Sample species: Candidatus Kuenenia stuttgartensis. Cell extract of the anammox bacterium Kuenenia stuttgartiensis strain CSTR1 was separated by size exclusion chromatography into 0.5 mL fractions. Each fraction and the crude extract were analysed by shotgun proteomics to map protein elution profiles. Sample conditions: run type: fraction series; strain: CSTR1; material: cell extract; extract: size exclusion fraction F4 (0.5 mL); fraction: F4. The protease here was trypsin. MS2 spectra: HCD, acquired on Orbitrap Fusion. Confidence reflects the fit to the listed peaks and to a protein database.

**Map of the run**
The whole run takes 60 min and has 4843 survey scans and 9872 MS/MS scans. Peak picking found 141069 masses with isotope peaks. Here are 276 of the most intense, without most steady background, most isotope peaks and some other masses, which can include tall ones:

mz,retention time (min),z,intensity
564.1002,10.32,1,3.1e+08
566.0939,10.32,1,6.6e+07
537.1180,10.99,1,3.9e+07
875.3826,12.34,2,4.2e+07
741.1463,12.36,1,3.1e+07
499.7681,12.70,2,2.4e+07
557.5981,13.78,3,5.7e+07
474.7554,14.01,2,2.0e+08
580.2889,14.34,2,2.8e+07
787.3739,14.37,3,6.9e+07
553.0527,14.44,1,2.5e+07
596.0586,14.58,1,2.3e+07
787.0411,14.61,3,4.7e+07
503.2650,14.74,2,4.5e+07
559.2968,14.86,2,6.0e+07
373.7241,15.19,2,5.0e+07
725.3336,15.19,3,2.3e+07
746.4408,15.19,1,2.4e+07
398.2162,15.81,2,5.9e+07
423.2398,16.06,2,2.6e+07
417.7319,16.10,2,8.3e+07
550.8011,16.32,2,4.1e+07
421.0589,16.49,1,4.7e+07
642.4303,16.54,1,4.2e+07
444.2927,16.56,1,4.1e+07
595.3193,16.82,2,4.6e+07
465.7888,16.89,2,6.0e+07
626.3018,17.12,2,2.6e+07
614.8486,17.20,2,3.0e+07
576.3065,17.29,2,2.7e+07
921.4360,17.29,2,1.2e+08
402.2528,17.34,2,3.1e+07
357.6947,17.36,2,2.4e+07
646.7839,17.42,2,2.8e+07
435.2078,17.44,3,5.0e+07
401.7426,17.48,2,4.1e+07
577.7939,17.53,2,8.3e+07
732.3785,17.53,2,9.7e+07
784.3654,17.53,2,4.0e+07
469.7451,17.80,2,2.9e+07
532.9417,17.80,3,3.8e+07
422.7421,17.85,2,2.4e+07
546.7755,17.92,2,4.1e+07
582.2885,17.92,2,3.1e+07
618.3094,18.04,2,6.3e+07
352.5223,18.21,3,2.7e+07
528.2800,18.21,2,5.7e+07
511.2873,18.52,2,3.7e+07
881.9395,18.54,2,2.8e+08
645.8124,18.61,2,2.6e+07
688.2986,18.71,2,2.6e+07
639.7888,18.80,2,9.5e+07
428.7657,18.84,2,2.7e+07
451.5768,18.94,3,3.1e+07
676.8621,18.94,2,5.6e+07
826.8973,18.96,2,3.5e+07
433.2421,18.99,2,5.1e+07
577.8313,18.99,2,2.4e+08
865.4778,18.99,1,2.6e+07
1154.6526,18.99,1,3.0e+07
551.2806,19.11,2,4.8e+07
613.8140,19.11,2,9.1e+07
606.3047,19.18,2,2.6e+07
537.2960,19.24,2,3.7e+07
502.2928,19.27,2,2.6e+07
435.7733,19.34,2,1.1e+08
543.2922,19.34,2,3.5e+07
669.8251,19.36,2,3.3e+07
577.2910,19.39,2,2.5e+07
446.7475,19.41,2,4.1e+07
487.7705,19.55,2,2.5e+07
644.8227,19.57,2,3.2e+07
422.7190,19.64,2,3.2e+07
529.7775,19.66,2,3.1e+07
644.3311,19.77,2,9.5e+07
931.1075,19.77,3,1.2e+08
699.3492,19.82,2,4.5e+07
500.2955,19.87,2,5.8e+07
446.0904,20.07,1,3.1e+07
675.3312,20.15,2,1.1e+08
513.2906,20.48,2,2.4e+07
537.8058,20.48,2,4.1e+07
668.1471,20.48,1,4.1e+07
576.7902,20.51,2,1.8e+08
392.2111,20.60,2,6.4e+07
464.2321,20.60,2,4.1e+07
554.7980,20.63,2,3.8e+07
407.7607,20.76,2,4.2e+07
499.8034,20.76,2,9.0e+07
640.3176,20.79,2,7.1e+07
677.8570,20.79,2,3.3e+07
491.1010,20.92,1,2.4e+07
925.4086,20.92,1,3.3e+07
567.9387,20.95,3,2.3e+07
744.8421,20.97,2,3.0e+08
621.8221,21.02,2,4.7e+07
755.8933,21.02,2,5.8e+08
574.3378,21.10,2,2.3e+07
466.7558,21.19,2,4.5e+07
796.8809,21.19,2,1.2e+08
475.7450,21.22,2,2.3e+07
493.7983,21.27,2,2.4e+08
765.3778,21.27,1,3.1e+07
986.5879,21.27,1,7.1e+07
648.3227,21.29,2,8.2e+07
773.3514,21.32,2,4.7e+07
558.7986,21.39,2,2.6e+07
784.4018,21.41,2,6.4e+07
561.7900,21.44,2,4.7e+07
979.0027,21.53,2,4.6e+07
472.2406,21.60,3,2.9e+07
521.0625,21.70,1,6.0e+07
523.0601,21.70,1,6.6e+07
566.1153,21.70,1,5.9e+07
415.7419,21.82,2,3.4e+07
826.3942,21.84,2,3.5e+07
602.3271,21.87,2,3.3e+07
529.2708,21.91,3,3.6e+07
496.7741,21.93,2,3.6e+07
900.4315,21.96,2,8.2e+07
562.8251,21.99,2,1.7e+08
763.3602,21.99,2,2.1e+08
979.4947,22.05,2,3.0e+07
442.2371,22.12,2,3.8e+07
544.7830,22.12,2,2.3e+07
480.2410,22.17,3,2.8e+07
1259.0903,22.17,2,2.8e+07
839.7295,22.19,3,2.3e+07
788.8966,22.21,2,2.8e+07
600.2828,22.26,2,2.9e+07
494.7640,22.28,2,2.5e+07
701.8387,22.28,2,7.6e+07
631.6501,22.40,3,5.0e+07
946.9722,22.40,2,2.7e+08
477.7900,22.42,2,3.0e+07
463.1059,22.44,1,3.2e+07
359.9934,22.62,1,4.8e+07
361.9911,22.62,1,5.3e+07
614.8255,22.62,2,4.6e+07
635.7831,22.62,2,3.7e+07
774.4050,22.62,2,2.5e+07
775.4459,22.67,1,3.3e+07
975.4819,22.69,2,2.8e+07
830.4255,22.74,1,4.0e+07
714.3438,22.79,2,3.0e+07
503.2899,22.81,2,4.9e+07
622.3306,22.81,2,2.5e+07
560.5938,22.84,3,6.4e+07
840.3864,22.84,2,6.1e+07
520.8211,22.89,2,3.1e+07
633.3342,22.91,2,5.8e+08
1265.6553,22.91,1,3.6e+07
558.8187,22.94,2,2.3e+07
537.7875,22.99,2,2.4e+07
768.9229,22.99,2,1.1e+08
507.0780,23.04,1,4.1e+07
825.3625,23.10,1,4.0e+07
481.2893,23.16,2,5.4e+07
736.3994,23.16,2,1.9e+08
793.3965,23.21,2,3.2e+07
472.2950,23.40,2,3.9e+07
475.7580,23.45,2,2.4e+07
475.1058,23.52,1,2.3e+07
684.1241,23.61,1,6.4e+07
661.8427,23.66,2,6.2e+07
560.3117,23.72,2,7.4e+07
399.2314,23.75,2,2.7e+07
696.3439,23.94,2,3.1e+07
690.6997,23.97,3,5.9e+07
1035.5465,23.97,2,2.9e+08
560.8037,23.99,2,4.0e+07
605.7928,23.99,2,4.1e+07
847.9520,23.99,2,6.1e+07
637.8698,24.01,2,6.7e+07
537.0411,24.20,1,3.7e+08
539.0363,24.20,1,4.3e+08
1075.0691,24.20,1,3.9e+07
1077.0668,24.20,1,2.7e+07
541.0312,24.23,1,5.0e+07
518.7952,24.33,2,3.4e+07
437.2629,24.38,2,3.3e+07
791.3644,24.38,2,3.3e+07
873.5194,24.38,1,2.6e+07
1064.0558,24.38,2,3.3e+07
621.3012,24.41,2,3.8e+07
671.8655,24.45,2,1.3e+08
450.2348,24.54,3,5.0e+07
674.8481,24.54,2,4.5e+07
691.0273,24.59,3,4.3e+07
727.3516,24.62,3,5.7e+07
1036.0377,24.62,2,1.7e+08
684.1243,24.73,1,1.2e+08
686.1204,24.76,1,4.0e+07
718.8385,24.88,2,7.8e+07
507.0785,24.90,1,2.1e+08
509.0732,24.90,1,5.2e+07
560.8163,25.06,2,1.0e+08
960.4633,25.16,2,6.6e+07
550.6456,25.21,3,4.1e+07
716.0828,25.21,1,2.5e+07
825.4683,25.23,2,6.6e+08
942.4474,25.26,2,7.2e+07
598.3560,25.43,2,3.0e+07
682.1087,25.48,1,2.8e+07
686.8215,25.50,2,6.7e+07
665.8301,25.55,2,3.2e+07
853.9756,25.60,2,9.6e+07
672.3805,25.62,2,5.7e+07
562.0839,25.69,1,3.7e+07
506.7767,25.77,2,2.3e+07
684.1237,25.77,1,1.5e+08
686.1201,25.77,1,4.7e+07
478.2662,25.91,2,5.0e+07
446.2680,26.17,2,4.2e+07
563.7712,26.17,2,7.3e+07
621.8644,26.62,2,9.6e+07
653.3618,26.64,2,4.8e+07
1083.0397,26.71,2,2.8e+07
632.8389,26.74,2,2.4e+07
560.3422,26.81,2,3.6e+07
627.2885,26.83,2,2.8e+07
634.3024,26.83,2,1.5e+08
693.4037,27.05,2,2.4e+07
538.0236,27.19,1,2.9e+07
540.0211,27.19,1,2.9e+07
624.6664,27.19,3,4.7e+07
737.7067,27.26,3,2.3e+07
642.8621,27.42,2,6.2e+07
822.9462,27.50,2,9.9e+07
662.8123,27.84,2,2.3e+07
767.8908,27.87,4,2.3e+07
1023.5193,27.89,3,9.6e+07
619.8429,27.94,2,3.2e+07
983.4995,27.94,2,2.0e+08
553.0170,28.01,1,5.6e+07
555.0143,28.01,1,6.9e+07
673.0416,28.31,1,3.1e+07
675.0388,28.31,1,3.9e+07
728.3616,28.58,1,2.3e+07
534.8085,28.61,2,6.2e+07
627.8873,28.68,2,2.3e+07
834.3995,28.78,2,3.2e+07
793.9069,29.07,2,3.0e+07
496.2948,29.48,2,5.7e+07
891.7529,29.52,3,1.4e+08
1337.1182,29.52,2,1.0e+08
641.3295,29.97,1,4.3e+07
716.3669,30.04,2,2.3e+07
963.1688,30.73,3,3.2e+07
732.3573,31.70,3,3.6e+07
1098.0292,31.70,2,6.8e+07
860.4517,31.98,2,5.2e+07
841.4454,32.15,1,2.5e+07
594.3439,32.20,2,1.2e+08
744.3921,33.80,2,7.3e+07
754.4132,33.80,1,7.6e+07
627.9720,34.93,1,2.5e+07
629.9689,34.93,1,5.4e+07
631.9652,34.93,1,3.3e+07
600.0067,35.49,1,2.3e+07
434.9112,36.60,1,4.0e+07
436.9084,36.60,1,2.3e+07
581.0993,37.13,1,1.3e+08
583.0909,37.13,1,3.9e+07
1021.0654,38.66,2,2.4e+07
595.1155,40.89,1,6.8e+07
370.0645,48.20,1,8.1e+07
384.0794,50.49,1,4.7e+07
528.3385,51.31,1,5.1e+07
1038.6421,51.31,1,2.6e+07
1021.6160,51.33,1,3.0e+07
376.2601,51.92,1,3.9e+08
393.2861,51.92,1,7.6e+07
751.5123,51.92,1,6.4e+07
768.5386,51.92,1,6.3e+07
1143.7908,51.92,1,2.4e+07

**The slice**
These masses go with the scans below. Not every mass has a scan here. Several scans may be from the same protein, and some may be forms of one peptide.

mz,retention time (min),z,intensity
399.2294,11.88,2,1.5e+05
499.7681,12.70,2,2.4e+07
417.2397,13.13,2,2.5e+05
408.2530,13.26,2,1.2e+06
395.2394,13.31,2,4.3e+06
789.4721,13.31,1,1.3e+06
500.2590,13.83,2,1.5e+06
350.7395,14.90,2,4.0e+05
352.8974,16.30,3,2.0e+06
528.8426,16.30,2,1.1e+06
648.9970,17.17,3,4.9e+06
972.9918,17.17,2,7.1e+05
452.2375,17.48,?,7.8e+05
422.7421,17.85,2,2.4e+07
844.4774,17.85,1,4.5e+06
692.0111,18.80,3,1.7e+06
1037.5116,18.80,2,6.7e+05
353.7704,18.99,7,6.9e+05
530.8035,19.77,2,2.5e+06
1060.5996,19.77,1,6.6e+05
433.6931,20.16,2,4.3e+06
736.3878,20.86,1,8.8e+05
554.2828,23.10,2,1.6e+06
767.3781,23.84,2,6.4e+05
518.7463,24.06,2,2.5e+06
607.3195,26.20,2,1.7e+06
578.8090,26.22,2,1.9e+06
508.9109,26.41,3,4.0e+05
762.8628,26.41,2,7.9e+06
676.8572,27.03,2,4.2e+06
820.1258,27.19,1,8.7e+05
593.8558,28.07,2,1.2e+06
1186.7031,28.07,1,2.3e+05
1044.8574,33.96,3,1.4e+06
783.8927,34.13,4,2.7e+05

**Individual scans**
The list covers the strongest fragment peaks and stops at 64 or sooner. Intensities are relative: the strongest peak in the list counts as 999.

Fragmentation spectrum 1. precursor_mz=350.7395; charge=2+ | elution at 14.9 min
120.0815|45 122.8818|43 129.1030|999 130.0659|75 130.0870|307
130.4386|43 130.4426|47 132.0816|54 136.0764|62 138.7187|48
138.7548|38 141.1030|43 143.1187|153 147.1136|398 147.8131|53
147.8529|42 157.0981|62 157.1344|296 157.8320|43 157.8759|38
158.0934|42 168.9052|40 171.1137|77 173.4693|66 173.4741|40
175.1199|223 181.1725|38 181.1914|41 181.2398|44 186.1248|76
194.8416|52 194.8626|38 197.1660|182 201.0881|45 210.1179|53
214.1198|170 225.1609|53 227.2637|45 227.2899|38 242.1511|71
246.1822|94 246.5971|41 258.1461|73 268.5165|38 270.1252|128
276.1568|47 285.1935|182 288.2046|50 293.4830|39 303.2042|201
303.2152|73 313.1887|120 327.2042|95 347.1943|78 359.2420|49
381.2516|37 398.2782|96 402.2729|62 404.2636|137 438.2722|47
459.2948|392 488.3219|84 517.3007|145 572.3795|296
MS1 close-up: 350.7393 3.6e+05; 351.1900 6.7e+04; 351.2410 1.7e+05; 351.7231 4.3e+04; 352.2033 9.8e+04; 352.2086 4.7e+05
Fragment matches: y1 +K (147.11); y2 +V (246.18); y3 +G (303.20); y4 +V (402.27); y5 +G (459.29); y6 +I (572.38); b4 (398.28); y1-H2O (129.10); y1-NH3 (130.09); y3-H2O (285.19); b2-NH3 (225.16); b4-NH3 (381.25); b5-NH3 (438.27); GVG internal (214.12); GVGV internal (313.19); IGVG internal (327.20)
First choice: KIGVGVK (secure)

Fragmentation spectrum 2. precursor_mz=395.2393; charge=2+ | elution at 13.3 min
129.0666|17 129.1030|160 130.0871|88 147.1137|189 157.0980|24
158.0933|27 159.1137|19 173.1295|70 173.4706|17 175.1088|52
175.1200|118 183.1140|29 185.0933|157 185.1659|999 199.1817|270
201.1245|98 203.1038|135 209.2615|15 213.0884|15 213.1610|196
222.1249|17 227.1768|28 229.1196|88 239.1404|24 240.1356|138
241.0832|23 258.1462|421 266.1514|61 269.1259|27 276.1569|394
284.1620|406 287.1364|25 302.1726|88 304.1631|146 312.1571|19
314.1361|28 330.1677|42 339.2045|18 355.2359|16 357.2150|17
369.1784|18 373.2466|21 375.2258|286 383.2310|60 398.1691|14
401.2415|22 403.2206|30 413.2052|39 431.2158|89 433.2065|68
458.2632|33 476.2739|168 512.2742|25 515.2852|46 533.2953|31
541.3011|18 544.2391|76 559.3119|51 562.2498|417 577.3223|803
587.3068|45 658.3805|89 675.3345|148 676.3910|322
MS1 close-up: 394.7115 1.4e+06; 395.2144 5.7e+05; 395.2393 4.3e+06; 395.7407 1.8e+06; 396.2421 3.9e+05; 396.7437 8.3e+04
Fragment matches: y1 +K (147.11); y2 +E (276.16); y3 +V (375.23); y4 +T (476.27); y5 +T (577.32); y6 +V (676.39); b2 +IV (213.16); y1-H2O (129.10); y1-NH3 (130.09); y2-H2O (258.15); y3-H2O (357.22); y4-H2O (458.26); y5-H2O (559.31); y6-H2O (658.38); a2 (185.17); VT-CO internal (173.13); TT-CO internal (175.11); VT-H2O internal (183.11); TT-H2O internal (185.09); VT internal (201.12); TT internal (203.10); VE internal (229.12); VTT-H2O internal (284.16); VTT internal (302.17); TVE-H2O internal (312.16); TVE internal (330.17); VTTV internal (401.24); TTVE internal (431.22)
First choice: IVTTVEK (probable)

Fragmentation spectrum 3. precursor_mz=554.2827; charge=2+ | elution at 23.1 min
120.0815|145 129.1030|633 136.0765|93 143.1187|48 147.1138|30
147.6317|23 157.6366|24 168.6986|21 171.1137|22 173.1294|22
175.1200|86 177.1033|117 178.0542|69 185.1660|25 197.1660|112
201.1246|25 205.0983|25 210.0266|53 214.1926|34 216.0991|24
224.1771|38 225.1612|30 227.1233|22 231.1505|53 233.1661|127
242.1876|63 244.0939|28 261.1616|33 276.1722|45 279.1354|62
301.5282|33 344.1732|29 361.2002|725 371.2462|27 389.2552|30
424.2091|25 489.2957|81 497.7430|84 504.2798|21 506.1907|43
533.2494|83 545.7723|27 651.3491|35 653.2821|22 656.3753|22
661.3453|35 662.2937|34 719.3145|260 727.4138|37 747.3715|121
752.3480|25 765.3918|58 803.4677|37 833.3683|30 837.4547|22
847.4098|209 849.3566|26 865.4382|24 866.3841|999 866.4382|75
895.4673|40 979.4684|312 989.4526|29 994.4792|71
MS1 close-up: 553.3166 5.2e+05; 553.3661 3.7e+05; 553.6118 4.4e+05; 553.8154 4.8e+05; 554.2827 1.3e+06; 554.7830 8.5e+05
Fragment matches: y1 +R (175.12); y2 +W (361.20); y4 +GD (533.25); y5 +E (662.29); y6 +G (719.31); y7 +F (866.38); y8 +I (979.47); b2 +KI (242.19); b3 +F (389.26); b7 (747.37); y2-NH3 (344.17); y7-NH3 (849.36); b2-H2O (224.18); b2-NH3 (225.16); b3-H2O (371.25); a2 (214.19); precursor-NH3^2 (545.77); FG-CO internal (177.10); FG internal (205.10); IF-CO internal (233.17); GEG internal (244.09); IF internal (261.16); Imm-F (120.08)
First choice: KIFGEGDWR (secure)

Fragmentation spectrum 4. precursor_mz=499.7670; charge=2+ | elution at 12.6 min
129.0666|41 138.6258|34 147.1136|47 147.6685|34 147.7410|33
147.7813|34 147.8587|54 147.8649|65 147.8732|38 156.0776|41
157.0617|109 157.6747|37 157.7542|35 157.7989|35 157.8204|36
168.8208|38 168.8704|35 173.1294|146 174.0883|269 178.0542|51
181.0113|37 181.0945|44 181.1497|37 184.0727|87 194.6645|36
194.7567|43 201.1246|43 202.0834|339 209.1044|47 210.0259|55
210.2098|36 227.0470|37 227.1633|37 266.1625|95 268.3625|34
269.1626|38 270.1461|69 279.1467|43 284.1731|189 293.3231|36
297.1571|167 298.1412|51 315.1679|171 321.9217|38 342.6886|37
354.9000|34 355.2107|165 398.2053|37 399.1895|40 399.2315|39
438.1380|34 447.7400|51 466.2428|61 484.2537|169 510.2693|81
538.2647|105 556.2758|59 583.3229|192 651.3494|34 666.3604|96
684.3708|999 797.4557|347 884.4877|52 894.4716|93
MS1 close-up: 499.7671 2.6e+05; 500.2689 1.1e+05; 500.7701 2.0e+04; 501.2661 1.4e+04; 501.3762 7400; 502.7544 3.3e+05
Fragment matches: y1 +K (147.11); y2 +H (284.17); y3 +A (355.21); y4 +E (484.25); y5 +V (583.32); y6 +T (684.37); y6^2 (342.69); y7 +I (797.46); y7^2 (399.23); y8 +S (884.49); b2 +NS (202.08); b3 +I (315.17); y2-H2O (266.16); y4-H2O (466.24); y6-H2O (666.36); b2-H2O (184.07); b3-H2O (297.16); b3-NH3 (298.14); b4-H2O (398.21); b4-NH3 (399.19); a2 (174.09); SI-CO internal (173.13); SI internal (201.12); AH internal (209.10)
First choice: NSITVEAHK (secure)

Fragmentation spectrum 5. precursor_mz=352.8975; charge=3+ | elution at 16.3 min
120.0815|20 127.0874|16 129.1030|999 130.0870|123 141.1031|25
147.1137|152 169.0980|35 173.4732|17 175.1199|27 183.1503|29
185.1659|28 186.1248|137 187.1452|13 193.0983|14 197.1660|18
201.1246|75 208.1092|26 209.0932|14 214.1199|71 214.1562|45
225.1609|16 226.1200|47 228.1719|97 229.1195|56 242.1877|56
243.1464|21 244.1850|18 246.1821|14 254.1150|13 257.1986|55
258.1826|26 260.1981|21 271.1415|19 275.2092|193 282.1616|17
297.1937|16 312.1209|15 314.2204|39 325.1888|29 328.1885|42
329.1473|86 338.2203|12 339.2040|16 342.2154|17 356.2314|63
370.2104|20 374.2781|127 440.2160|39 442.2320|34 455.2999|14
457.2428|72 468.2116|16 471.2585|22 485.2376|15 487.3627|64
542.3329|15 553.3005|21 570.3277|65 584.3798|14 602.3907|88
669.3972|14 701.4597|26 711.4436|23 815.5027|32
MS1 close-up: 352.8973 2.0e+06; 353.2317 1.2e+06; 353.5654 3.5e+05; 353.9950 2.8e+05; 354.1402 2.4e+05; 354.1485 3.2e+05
Fragment matches: y1 +K (147.11); y2 +K (275.21); y3 +V (374.28); y4 +I (487.36); y4^2 (244.19); y5 +D (602.39); y6 +V (701.46); y7 +N (815.50); b2 +LK (242.19); b3 +N (356.23); b4 +V (455.30); b5 +D (570.33); y1-H2O (129.10); y1-NH3 (130.09); y2-H2O (257.20); y2-NH3 (258.18); y5-H2O (584.38); b2-NH3 (225.16); b3-H2O (338.22); b3-NH3 (339.20); b5-NH3 (553.30); a5 (542.33); VDI internal (328.19); NVD internal (329.15); KNV internal (342.22); NVDI internal (442.23); KNVD internal (457.24)
First choice: LKNVDIVKK (secure)

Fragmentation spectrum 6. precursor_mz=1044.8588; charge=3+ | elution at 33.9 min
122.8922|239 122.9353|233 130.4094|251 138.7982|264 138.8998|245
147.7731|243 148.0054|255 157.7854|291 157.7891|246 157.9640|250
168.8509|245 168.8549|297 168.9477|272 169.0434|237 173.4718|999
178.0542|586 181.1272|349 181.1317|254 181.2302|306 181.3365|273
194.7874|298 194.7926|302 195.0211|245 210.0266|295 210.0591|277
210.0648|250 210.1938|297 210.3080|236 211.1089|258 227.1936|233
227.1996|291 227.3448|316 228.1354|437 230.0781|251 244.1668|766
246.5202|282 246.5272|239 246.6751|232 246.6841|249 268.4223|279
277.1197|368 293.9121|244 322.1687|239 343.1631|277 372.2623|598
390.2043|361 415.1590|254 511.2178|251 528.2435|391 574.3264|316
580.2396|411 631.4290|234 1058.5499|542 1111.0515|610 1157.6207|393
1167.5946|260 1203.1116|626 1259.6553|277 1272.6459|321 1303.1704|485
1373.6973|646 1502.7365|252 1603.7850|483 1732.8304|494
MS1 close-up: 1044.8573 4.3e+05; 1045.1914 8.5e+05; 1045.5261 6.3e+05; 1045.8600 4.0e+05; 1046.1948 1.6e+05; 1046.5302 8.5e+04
Fragment matches: y2 +PK (244.17); y3 +K (372.26); y9 (1058.55); y10 +V (1157.62); y11 +D (1272.65); y12 +T (1373.70); y13 +E (1502.74); y14 +T (1603.79); y15 +E (1732.83); y19^2 (1111.05); y20^2 +I (1167.59); y21^2 +A (1203.11); y22^2 +L (1259.66); y23^2 +S (1303.17); b2 +LN (228.14); b3 +D (343.16); b5 +NA (528.24); b2-NH3 (211.11); b5-NH3 (511.22); IFE internal (390.20); NDNA internal (415.16)
First choice: LNDNASLAIFELVETETDVNNSEEIKPK (secure)

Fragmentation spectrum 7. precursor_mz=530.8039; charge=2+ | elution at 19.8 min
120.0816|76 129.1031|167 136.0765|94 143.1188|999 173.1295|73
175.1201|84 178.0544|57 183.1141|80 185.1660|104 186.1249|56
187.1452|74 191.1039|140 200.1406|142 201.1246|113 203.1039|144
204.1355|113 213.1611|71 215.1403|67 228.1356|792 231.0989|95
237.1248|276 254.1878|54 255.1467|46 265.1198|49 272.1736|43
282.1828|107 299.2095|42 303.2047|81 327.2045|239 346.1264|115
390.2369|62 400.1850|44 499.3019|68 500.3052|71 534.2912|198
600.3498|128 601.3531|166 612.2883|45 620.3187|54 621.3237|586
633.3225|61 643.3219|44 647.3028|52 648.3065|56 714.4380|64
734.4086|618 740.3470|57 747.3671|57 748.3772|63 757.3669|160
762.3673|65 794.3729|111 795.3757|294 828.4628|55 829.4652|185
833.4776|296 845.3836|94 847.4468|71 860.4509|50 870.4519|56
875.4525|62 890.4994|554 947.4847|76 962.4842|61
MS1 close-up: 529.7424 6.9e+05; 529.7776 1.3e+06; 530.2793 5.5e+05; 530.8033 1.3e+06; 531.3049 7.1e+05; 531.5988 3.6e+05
Fragment matches: y2 +GK (204.14); y3 +V (303.20); y4 +S (390.24); y6 +GS (534.29); y7 +S (621.32); y8 +L (734.41); y9 +V (833.48); y10 +G (890.50); b2 +(cam)-LG (228.14); b3 +V (327.20); y1-H2O (129.10); y2-H2O (186.12); a1 (143.12); a2 (200.14); a3 (299.21); LS-CO internal (173.13); LS-H2O internal (183.11); VL-CO internal (185.17); LS internal (201.12); VL internal (213.16)
First choice: (cam)-LGVLSGSSVGK (probable)

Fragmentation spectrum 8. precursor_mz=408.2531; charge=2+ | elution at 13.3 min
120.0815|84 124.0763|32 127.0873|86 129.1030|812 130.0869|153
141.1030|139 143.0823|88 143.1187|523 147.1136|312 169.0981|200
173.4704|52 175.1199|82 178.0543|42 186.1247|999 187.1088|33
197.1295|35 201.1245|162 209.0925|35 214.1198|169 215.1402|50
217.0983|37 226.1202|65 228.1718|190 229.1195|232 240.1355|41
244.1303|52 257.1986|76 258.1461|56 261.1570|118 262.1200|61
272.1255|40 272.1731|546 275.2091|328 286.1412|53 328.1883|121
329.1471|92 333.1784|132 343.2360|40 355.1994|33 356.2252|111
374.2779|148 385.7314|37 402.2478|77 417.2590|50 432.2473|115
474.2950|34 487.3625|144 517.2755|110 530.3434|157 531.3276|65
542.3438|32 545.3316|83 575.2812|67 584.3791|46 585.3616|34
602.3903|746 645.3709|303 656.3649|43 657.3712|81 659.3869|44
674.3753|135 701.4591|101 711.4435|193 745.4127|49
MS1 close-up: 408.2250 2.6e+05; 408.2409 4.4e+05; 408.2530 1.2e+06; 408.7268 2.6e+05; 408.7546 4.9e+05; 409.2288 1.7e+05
Relative to scan 5, the neutral mass is about 241.18 Da lighter. The peaks in common include scan 5's y1, y2, y3, y4, y5 and y6. Moved by the same mass: that scan's b4 to 214.12 (b2 here), b5 to 329.15 (b3 here).
Fragment matches: y1 +K (147.11); y2 +K (275.21); y3 +V (374.28); y4 +I (487.36); y5 +D (602.39); y6 +V (701.46); b2 +NV (214.12); b3 +D (329.15); y1-H2O (129.10); y1-NH3 (130.09); y2-H2O (257.20); y5-H2O (584.38); y5-NH3 (585.36); a2 (186.12); VDI internal (328.19)
First choice: NVDIVKK (secure)
Further peaks fit a co-eluting peptide: AAEIVGEK, charge 2, m/z 408.73; its peaks: b2 (143.08); b3 (272.13); y3 (333.18); y4 (432.25); y5 (545.33); y6 (674.38); y7 (745.41)

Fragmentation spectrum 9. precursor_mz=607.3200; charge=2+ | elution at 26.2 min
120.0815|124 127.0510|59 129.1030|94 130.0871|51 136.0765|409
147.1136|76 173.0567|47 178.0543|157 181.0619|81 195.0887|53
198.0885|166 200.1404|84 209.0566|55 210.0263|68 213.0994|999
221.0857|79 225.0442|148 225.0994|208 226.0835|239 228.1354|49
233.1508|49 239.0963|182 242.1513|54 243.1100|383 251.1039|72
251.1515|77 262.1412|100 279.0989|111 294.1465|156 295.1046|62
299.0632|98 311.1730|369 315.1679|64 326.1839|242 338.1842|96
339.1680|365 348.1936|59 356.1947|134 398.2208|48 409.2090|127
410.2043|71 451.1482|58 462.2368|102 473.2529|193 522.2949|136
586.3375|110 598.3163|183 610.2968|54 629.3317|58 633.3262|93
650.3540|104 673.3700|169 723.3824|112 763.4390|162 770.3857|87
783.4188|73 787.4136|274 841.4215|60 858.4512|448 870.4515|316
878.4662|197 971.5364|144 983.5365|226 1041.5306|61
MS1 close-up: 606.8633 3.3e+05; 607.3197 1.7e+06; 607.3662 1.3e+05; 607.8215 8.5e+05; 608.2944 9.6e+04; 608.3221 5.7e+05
Fragment matches: y2 +HG (213.10); y3 +I (326.18); y4 +F (473.25); y5 +L (586.34); y6 +S (673.37); y7 +N (787.41); y8 +A (858.45); y9 +I (971.54); b2 +QN (243.11); b3 +I (356.19); y2-H2O (195.09); y7-NH3 (770.39); y8-NH3 (841.42); b2-H2O (225.10); b2-NH3 (226.08); b3-H2O (338.18); b3-NH3 (339.17); b4-NH3 (410.20); b6-H2O (610.30); b7-H2O (723.38); b8-H2O (870.45); b9-H2O (983.54); precursor-H2O^2 (598.32); NI-CO internal (200.14); NI internal (228.14); IH internal (251.15); NSL internal (315.17); SLF internal (348.19); FIH internal (398.22); NSLF internal (462.24); Imm-F (120.08)
First choice: QNIANSLFIHG (secure)

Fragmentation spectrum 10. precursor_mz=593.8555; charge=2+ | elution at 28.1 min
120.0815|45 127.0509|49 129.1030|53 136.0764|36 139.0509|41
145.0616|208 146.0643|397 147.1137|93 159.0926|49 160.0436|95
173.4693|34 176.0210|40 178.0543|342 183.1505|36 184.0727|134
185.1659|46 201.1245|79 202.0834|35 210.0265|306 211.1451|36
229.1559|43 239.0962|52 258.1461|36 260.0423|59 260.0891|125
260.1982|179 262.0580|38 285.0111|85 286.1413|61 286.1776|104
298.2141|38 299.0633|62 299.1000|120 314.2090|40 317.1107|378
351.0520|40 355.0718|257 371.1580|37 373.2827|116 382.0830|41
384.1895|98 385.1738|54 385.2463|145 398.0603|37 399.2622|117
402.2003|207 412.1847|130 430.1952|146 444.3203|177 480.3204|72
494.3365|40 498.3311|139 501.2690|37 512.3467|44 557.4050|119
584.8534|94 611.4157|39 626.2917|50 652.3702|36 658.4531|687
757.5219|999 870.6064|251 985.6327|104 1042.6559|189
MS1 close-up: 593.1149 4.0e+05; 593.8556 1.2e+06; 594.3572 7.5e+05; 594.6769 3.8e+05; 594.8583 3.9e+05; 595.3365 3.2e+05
Fragment matches: y1 +K (147.11); y2 +L (260.20); y3 +I (373.28); y4 +A (444.32); y5 +I (557.41); y6 +T (658.45); y7 +V (757.52); y8 +I (870.61); y9 +D (985.63); y10 +G (1042.66); b2 +GS (145.06); b3 +G (202.08); b4 +D (317.11); b5 +I (430.20); y1-H2O (129.10); b2-H2O (127.05); b3-H2O (184.07); b4-H2O (299.10); b5-H2O (412.18); a5 (402.20); precursor-H2O^2 (584.85); VT internal (201.12); SGD internal (260.09); GDI internal (286.14); TIA internal (286.18); IAI internal (298.21); IVT internal (314.21); VTIA internal (385.25); TIAI internal (399.26)
First choice: GSGDIVTIAILK (secure)

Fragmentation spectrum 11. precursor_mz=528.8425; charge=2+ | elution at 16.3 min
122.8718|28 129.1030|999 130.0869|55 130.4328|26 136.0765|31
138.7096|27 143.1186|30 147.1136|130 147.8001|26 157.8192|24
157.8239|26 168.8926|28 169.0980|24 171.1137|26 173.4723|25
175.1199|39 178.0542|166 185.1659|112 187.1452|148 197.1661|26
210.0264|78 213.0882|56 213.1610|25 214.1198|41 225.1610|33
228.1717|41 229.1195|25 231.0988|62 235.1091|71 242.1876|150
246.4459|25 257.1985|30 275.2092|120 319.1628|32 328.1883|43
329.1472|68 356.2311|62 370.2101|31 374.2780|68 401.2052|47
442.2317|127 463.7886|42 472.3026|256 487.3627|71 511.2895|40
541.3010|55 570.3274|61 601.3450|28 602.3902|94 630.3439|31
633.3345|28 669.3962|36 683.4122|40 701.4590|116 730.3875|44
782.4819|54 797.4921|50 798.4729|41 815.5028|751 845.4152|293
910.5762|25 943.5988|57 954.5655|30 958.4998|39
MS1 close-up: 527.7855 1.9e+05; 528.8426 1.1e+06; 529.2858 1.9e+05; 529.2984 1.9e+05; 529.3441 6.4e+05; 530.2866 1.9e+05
The same neutral mass as scan 5, at another charge and at about the same time. The peaks in common include scan 5's b5, y1, y2, y3, y4, y5, y6 and y7.
Fragment matches: y1 +K (147.11); y2 +K (275.21); y3 +V (374.28); y4 +I (487.36); y5 +D (602.39); y6 +V (701.46); y7 +N (815.50); y8 +K (943.60); y8^2 (472.30); b2 +LK (242.19); b3 +N (356.23); b5 +VD (570.33); b6 +I (683.41); b7 +V (782.48); b8 +K (910.58); y1-H2O (129.10); y1-NH3 (130.09); y2-H2O (257.20); y7-H2O (797.49); y7-NH3 (798.47); y8-NH3^2 (463.79); b2-NH3 (225.16); IV-CO internal (185.17); IV internal (213.16); NV internal (214.12); VK internal (228.17); DI internal (229.12); VDI internal (328.19); NVD internal (329.15); NVDI internal (442.23)
First choice: LKNVDIVKK (secure)

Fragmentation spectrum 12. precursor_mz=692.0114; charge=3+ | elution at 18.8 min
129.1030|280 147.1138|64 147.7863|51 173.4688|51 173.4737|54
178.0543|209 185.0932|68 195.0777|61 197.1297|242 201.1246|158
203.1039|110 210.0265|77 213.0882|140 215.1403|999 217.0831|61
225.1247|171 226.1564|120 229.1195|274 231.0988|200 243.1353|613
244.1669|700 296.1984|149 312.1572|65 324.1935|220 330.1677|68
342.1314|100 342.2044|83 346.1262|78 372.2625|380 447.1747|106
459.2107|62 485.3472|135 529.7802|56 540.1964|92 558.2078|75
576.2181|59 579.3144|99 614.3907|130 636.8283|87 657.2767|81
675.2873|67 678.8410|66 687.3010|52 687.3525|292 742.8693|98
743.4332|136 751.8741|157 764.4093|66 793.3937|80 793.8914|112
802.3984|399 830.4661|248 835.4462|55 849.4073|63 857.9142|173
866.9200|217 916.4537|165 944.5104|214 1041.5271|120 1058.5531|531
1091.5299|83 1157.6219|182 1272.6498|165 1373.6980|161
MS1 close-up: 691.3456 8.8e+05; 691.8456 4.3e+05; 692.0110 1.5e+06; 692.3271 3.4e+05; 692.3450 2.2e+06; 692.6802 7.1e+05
Against scan 6, the neutral mass is about 1058.54 Da lighter. The peaks in common include scan 6's y2, y3, y9, y10, y11 and y12.
Fragment matches: y1 +K (147.11); y2 +P (244.17); y3 +K (372.26); y4 +I (485.35); y5 +E (614.39); y6 +E (743.43); y7 +S (830.47); y8 +N (944.51); y9 +N (1058.55); y9^2 (529.78); y10 +V (1157.62); y10^2 (579.31); y11 +D (1272.65); y11^2 (636.83); y12 +T (1373.70); y12^2 (687.35); y13^2 +E (751.87); y15^2 +ET (866.92); y16^2 +V (916.45); b2 +EL (243.14); b3 +V (342.20); y1-H2O (129.10); y2-H2O (226.16); y9-NH3 (1041.53); y12-NH3^2 (678.84); y13-H2O^2 (742.87); y14-H2O^2 (793.39); y14-NH3^2 (793.89); y15-H2O^2 (857.91); b2-H2O (225.12); b3-H2O (324.19); a2 (215.14); VE-CO internal (201.12); ET-CO internal (203.10); ET-H2O internal (213.09); TD internal (217.08); VE internal (229.12); ET internal (231.10); VET-H2O internal (312.16); VET internal (330.17); ETD internal (346.13); TETD internal (447.17); VETE internal (459.21)
First choice: ELVETETDVNNSEEIKPK (secure)

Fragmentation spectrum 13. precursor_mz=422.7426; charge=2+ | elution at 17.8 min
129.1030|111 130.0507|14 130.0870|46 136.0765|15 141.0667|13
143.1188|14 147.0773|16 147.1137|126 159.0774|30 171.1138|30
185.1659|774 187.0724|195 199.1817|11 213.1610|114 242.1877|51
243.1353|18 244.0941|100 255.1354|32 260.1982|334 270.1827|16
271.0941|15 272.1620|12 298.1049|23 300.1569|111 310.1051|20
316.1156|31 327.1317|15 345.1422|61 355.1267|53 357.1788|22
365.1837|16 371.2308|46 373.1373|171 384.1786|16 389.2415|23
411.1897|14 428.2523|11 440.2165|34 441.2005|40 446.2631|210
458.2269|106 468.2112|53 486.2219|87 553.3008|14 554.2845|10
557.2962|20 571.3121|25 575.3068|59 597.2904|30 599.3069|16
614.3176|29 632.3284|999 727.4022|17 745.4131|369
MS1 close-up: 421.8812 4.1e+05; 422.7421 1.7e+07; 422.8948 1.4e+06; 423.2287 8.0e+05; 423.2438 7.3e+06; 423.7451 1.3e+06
Fragment matches: y1 +K (147.11); y2 +L (260.20); y3 +E (389.24); y4 +G (446.26); y5 +E (575.31); y6 +G (632.33); y7 +L (745.41); b2 +VL (213.16); b3 +G (270.18); y1-H2O (129.10); y1-NH3 (130.09); y3-H2O (371.23); y4-H2O (428.25); y5-H2O (557.30); y6-H2O (614.32); y7-H2O (727.40); a2 (185.17); a3 (242.19); LG-CO internal (143.12); GE-CO internal (159.08); LG internal (171.11); GE internal (187.07); EL internal (243.14); GEG internal (244.09); EGE-H2O internal (298.10); LGE internal (300.16); EGE internal (316.12); LGEG internal (357.18); GEGE internal (373.14)
First choice: VLGEGELK (secure)

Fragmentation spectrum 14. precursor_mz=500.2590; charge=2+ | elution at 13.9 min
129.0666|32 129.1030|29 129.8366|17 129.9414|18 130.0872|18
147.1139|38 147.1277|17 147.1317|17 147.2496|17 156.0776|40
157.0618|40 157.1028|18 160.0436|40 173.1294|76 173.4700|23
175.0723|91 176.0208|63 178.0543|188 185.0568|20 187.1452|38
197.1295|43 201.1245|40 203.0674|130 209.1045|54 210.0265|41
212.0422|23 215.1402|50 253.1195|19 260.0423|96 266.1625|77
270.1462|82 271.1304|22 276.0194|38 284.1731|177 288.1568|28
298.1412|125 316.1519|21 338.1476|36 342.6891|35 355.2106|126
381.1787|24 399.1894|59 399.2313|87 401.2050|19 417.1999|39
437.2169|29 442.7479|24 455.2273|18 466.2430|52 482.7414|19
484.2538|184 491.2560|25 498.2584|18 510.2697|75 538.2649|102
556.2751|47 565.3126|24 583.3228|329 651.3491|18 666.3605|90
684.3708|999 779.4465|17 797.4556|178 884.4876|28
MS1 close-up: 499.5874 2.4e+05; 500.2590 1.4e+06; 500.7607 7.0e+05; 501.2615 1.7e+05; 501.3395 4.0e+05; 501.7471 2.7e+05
Relative to scan 4, this peptide measures about 0.98 Da heavier. Recurring here: scan 4's y3, y4, y5, y6, y6^2, y7, y7^2 and y8. Moved by the same mass: that scan's b2 to 203.07, b3 to 316.15.
Fragment matches: y1 +K (147.11); y2 +H (284.17); y3 +A (355.21); y4 +E (484.25); y5 +V (583.32); y6 +T (684.37); y6^2 (342.69); y7 +I (797.46); y7^2 (399.23); y8 +S (884.49); y8^2 (442.75); b2 +N(deam)S (203.07); b3 +I (316.15); b4 +T (417.20); y1-H2O (129.10); y1-NH3 (130.09); y2-H2O (266.16); y4-H2O (466.24); y5-H2O (565.31); y6-H2O (666.36); y7-H2O (779.45); b2-H2O (185.06); b3-H2O (298.14); b4-H2O (399.19); b5-H2O (498.26); a2 (175.07); a3 (288.16); precursor-H2O^2 (491.26); SI-CO internal (173.13); IT-CO internal (187.15); IT-H2O internal (197.13); SI internal (201.12); AH internal (209.10); IT internal (215.14); EAH internal (338.15); TVEA internal (401.21); VEAH internal (437.22)
First choice: N(deam)SITVEAHK (secure)

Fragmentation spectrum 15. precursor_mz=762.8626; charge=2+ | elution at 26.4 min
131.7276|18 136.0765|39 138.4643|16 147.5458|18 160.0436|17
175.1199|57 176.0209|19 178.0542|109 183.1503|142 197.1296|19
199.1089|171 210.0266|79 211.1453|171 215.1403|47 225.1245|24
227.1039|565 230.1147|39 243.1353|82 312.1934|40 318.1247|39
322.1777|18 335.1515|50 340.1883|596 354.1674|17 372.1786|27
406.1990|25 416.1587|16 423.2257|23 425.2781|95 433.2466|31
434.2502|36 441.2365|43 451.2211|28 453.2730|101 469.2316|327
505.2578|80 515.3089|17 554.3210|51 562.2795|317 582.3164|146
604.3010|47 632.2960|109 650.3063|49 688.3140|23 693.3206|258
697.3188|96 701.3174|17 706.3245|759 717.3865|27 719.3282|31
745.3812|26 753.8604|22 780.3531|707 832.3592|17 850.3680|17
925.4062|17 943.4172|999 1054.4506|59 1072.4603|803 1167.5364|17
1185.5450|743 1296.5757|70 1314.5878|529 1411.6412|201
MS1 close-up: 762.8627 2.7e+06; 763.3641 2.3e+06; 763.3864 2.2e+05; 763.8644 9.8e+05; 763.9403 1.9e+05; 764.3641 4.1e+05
Fragment matches: y1 +R (175.12); y2 +C(cam) (335.15); y4 +GI (505.26); y5 +G (562.28); y6 +M (693.32); y7 +S (780.35); y8 +Y (943.42); y9 +E (1072.46); y10 +L (1185.55); y11 +E (1314.59); y12 +P (1411.64); y12^2 (706.32); b2 +IP (211.15); b3 +E (340.19); b4 +L (453.27); b5 +E (582.32); b6 +Y (745.38); y2-NH3 (318.12); y8-H2O (925.41); y9-H2O (1054.45); y10-H2O (1167.54); y11-H2O (1296.58); y12-H2O^2 (697.32); b3-H2O (322.18); a2 (183.15); a3 (312.19); a4 (425.28); a5 (554.32); a6 (717.39); precursor-H2O^2 (753.86); PE-CO internal (199.11); EL-CO internal (215.14); EL-H2O internal (225.12); PE internal (227.10); EL internal (243.14); ELE-H2O internal (354.17); ELE internal (372.18); LEY internal (406.20); PELE internal (469.23); PELEY internal (632.30); PELEYS internal (719.33); Imm-Y (136.08)
First choice: IPELEYSMGGIC(cam)R (secure)

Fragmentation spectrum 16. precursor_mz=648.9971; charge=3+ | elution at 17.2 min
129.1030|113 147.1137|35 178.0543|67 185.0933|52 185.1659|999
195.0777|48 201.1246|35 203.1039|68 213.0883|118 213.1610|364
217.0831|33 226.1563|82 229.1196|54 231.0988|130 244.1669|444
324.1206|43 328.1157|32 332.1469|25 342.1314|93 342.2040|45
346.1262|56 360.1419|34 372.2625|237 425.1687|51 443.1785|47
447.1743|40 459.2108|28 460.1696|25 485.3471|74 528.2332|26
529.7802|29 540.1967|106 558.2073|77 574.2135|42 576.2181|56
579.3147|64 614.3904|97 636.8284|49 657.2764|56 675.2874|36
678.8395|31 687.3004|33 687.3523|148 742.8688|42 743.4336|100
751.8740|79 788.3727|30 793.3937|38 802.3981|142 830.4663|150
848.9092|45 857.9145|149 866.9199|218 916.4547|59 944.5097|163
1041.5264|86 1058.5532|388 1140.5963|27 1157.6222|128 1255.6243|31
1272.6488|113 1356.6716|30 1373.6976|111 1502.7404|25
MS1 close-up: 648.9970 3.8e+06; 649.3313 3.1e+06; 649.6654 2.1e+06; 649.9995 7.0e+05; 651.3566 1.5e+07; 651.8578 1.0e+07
Against scan 12, this peptide measures about 129.04 Da lighter. Shared peaks include scan 12's y10^2, y11, y11^2, y12, y12^2, y13^2, y15^2 and y16^2. Moved by the same mass: that scan's b3 to 213.16 (b2 here).
Fragment matches: y1 +K (147.11); y2 +P (244.17); y3 +K (372.26); y4 +I (485.35); y5 +E (614.39); y6 +E (743.43); y7 +S (830.47); y8 +N (944.51); y9 +N (1058.55); y9^2 (529.78); y10 +V (1157.62); y10^2 (579.31); y11 +D (1272.65); y11^2 (636.83); y12 +T (1373.70); y12^2 (687.35); y13 +E (1502.74); y13^2 (751.87); y14^2 +T (802.40); y15^2 +E (866.92); y16^2 +V (916.45); b2 +LV (213.16); b3 +E (342.20); b7 (788.37); y1-H2O (129.10); y2-H2O (226.16); y9-NH3 (1041.53); y10-NH3 (1140.60); y11-NH3 (1255.62); y12-NH3 (1356.67); y12-NH3^2 (678.84); y13-H2O^2 (742.87); y14-H2O^2 (793.39); y15-H2O^2 (857.91); a2 (185.17); VE-CO internal (201.12); ET-CO internal (203.10); ET-H2O internal (213.09); TD internal (217.08); VE internal (229.12); ET internal (231.10); ETD-H2O internal (328.12); TET internal (332.15); ETE-H2O internal (342.13); ETD internal (346.13); ETE internal (360.14); TETD internal (447.17); VETE internal (459.21); NSEE internal (460.17)
First choice: LVETETDVNNSEEIKPK (secure)

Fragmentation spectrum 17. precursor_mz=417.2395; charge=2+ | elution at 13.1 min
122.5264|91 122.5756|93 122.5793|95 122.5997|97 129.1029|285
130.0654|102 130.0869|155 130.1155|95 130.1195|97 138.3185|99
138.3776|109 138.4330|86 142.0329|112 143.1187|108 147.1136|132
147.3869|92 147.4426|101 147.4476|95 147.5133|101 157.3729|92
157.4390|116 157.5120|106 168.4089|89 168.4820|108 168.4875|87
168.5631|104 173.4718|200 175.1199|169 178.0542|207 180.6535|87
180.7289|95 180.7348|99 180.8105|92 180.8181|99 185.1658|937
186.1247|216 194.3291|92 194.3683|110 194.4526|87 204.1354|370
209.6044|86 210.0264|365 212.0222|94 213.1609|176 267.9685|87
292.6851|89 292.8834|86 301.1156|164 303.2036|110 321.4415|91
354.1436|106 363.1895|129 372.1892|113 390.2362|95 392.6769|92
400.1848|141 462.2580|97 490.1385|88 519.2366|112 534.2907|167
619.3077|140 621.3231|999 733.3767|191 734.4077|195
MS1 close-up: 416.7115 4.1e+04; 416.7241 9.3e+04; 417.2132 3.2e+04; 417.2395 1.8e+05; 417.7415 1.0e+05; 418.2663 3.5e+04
Compared with scan 7, this peptide measures about 227.13 Da lighter. Recurring here: scan 7's y2, y3, y4, y6, y7 and y8.
Fragment matches: y1 +K (147.11); y2 +G (204.14); y3 +V (303.20); y4 +S (390.24); y6 +GS (534.29); y7 +S (621.32); y8 +L (734.41); b2 +VL (213.16); y1-H2O (129.10); y1-NH3 (130.09); y2-H2O (186.12); a2 (185.17)
First choice: VLSGSSVGK (secure)

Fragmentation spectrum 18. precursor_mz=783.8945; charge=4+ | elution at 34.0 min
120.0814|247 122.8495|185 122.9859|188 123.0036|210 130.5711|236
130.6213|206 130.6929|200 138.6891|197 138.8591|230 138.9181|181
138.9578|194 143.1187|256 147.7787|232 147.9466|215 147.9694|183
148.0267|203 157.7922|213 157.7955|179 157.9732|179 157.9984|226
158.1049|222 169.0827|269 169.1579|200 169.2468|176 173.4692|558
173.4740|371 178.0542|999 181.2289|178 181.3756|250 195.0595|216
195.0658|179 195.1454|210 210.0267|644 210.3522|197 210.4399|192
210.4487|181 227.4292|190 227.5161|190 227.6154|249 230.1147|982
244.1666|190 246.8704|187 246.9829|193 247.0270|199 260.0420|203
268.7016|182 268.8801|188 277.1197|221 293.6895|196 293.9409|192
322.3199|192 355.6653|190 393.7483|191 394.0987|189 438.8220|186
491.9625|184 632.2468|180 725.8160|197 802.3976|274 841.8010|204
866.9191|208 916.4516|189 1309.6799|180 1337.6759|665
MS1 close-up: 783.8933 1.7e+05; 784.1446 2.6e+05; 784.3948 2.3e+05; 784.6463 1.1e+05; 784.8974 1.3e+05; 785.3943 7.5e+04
Compared with scan 12, the neutral mass is about 1058.54 Da heavier. Recurring here: scan 12's y2, y15^2 and y16^2.
Fragment matches: y2 +PK (244.17); y14^2 (802.40); y15^2 +E (866.92); y16^2 +V (916.45); Imm-F (120.08)
First choice: LNDNASLAIFELVETETDVNNSEEIKPK (uncertain)

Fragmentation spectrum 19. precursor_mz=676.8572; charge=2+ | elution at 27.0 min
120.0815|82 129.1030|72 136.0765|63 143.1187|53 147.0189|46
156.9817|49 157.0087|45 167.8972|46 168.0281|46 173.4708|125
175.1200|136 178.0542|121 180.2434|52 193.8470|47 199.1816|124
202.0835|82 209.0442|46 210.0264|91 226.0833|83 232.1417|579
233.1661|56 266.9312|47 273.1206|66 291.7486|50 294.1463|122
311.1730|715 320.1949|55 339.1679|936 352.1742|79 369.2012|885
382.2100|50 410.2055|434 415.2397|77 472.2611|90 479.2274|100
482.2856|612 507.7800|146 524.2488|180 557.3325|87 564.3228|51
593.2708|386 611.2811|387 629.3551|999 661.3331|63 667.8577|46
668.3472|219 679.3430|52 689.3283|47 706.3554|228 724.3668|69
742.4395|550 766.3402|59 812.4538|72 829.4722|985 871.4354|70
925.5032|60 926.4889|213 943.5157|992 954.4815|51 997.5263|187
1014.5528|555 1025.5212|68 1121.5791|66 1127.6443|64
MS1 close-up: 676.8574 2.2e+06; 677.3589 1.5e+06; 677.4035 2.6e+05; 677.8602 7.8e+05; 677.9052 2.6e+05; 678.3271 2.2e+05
Fragment matches: y1 +R (175.12); y2 +G (232.14); y3 +H (369.20); y4 +I (482.29); y5 +F (629.36); y6 +L (742.44); y7 +S (829.47); y7^2 (415.24); y8 +N (943.52); y8^2 (472.26); y9 +A (1014.55); y9^2 (507.78); y10 +I (1127.64); y10^2 (564.32); b2 +(pyro)-QN (226.08); b3 +I (339.17); b4 +A (410.21); b5 +N (524.25); b6 +S (611.28); b7 +L (724.37); b8 +F (871.44); b10 +IH (1121.58); y3-NH3 (352.17); y8-H2O (925.50); y8-NH3 (926.49); y9-NH3 (997.53); b6-H2O (593.27); b7-H2O (706.36); a3 (311.17); a4 (382.21); precursor-H2O^2 (667.86); precursor-NH3^2 (668.35); NS internal (202.08); ANS internal (273.12); Imm-F (120.08)
First choice: (pyro)-QNIANSLFIHGR (secure)

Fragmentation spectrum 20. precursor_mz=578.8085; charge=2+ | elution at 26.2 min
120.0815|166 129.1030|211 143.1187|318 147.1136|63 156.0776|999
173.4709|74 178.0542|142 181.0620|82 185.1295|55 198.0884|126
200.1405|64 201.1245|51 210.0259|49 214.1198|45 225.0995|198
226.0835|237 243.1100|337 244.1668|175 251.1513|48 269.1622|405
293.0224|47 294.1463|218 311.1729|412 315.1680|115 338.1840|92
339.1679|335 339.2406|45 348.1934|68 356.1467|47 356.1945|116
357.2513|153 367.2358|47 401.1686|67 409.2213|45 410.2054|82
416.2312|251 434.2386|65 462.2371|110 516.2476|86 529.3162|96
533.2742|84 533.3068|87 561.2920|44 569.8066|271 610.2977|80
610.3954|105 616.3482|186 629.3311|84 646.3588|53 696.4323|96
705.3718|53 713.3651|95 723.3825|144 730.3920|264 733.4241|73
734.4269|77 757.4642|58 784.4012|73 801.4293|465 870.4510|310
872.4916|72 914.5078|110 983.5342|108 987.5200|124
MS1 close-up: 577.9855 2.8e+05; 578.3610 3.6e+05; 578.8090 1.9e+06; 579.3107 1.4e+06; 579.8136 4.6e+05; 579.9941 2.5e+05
Against scan 9, this peptide measures about 57.02 Da lighter. The two peak together, so the shorter may have broken off the longer in the ion source. The peaks in common include that scan's b2 and b3. Shifted by that mass: that scan's y2 to 156.08 (y1 here), y3 to 269.16 (y2 here), y4 to 416.23 (y3 here), y5 to 529.32 (y4 here), y6 to 616.35 (y5 here).
Fragment matches: y1 +H (156.08); y2 +I (269.16); y3 +F (416.23); y4 +L (529.32); y5 +S (616.35); y6 +N (730.39); y7 +A (801.43); y8 +I (914.51); b2 +QN (243.11); b3 +I (356.19); y2-H2O (251.15); y6-NH3 (713.37); y7-NH3 (784.40); b2-H2O (225.10); b2-NH3 (226.08); b3-H2O (338.18); b3-NH3 (339.17); b4-H2O (409.22); b4-NH3 (410.21); b6-H2O (610.30); b7-H2O (723.38); b8-H2O (870.45); b9-H2O (983.53); precursor-H2O^2 (569.81); IA internal (185.13); SL internal (201.12); NSL internal (315.17); SLF internal (348.19); NSLF internal (462.24); Imm-F (120.08)
First choice: QNIANSLFIH (secure)

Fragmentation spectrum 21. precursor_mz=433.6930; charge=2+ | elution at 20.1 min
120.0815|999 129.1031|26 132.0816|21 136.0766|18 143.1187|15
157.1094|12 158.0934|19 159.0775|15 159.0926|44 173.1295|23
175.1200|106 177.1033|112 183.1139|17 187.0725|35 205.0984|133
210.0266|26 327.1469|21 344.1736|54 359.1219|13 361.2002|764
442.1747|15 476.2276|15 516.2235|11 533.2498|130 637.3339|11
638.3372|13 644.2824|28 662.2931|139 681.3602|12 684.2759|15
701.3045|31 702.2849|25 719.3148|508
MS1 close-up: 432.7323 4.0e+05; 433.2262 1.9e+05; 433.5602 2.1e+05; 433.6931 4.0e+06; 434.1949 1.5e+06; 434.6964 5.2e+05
Compared with scan 3, this peptide measures about 241.18 Da lighter. Recurring here: that scan's y1, y2, y4, y5 and y6.
Fragment matches: y1 +R (175.12); y2 +W (361.20); y3 +D (476.23); y4 +G (533.25); y5 +E (662.29); y6 +G (719.31); b2 +FG (205.10); y1-H2O (157.11); y1-NH3 (158.09); y2-NH3 (344.17); y4-NH3 (516.22); y5-H2O (644.28); y6-H2O (701.30); y6-NH3 (702.28); a2 (177.10); GE-CO internal (159.08); GE internal (187.07); GEGD internal (359.12); Imm-F (120.08); Imm-W (159.09)
First choice: FGEGDWR (secure)

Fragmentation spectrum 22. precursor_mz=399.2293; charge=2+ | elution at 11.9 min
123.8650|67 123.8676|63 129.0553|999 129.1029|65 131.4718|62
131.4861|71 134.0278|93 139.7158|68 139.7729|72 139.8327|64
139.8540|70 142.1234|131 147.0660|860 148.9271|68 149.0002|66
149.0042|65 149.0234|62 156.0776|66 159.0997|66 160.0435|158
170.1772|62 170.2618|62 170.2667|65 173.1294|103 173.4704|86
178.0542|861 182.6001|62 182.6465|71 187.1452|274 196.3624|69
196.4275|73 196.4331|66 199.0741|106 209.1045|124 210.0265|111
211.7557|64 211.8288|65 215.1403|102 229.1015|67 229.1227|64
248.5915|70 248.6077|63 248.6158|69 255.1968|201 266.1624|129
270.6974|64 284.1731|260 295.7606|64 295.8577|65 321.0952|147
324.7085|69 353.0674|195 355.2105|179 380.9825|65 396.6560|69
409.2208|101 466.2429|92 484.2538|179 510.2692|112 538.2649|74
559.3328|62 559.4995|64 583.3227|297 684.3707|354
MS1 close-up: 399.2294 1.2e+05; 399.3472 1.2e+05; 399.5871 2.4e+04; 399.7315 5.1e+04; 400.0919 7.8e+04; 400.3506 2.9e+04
Against scan 4, this peptide measures about 201.08 Da lighter. The peaks in common include that scan's y2, y3, y4, y5 and y6.
Fragment matches: y2 +HK (284.17); y3 +A (355.21); y4 +E (484.25); y5 +V (583.32); y6 +T (684.37); b2 +IT (215.14); y1-H2O (129.10); y2-H2O (266.16); y4-H2O (466.24); a2 (187.15)
First choice: ITVEAHK (secure)

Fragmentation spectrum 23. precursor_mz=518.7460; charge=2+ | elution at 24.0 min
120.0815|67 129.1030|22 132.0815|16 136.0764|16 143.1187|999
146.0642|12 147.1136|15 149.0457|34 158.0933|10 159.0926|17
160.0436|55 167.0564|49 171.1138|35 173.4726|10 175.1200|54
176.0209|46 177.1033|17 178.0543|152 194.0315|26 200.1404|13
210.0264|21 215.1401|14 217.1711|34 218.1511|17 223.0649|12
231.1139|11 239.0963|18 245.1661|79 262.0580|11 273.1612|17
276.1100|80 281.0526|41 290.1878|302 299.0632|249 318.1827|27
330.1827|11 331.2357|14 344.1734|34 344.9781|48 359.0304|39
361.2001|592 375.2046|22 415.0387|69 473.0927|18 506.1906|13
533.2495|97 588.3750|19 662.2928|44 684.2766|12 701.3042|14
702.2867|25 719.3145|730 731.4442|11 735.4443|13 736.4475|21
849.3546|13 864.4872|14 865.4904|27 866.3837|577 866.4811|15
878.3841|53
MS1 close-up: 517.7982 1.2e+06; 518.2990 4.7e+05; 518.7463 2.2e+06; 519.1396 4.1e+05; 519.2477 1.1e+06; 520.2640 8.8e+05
Relative to scan 3, the neutral mass is about 71.07 Da lighter. Shared peaks include scan 3's y1, y2, y4, y5, y6 and y7. Moved by the same mass: scan 3's b2 to 171.11 (b1 here), b3 to 318.18 (b2 here).
Fragment matches: y1 +R (175.12); y2 +W (361.20); y4 +GD (533.25); y5 +E (662.29); y6 +G (719.31); y7 +F (866.38); b1 +(cam)-I (171.11); b2 +F (318.18); b3 +G (375.20); y1-NH3 (158.09); y2-NH3 (344.17); y6-H2O (701.30); y6-NH3 (702.29); y7-NH3 (849.35); a1 (143.12); a2 (290.19); Imm-F (120.08); Imm-W (159.09)
First choice: (cam)-IFGEGDWR (probable)

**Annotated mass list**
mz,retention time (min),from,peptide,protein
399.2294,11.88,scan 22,ITVEAHK,rplO
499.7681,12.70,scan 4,NSITVEAHK,rplO
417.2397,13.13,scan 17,VLSGSSVGK,rplQ
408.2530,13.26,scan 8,NVDIVKK,rplQ
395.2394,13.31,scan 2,IVTTVEK,rplQ
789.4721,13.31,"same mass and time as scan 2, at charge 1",IVTTVEK,rplQ
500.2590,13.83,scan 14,N(deam)SITVEAHK,rplO
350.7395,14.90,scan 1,KIGVGVK,rplO
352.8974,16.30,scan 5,LKNVDIVKK,rplQ
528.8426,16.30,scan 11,LKNVDIVKK,rplQ
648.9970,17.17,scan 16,LVETETDVNNSEEIKPK,rplQ
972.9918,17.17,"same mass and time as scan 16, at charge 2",LVETETDVNNSEEIKPK,rplQ
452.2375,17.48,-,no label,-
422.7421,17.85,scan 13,VLGEGELK,rplO
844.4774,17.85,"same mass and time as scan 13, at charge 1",VLGEGELK,rplO
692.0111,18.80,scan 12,ELVETETDVNNSEEIKPK,rplQ
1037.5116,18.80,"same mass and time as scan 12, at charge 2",ELVETETDVNNSEEIKPK,rplQ
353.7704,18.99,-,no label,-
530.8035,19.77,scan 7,(cam)-LGVLSGSSVGK,rplQ
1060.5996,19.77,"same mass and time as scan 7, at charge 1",(cam)-LGVLSGSSVGK,rplQ
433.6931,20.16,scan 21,FGEGDWR,rplQ
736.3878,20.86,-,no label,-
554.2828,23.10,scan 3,KIFGEGDWR,rplQ
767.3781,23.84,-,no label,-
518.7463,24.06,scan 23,(cam)-IFGEGDWR,rplQ
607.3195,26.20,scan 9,QNIANSLFIHG,rplQ
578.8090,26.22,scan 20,QNIANSLFIH,rplQ
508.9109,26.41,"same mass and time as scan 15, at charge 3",IPELEYSMGGIC(cam)R,rplQ
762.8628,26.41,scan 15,IPELEYSMGGIC(cam)R,rplQ
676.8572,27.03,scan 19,(pyro)-QNIANSLFIHGR,rplQ
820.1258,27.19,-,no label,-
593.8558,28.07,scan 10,GSGDIVTIAILK,rplO
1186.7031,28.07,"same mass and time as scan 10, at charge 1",GSGDIVTIAILK,rplO
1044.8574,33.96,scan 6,LNDNASLAIFELVETETDVNNSEEIKPK,rplQ
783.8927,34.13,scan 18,LNDNASLAIFELVETETDVNNSEEIKPK (uncertain),"rplQ, if the peptide is right"

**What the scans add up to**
- Scans 1, 4, 10, 13, 14 and 22: 5 peptides of Large ribosomal subunit protein uL15 (rplO, Q1Q158, Kuenenia stuttgartiensis). These scans cover residues 86-97 and 104-127 of its 147 residues.
- Scans 2, 3, 5, 6, 7, 8, 9, 11, 12, 15, 16, 17, 19, 20, 21 and 23: 15 peptides of 50S ribosomal protein L17 (rplQ, Q1Q167, Kuenenia stuttgartiensis). These scans cover residues 22-40, 80-96, 123-146 and 155-182 of its 191 residues. Scan 18 may belong here too.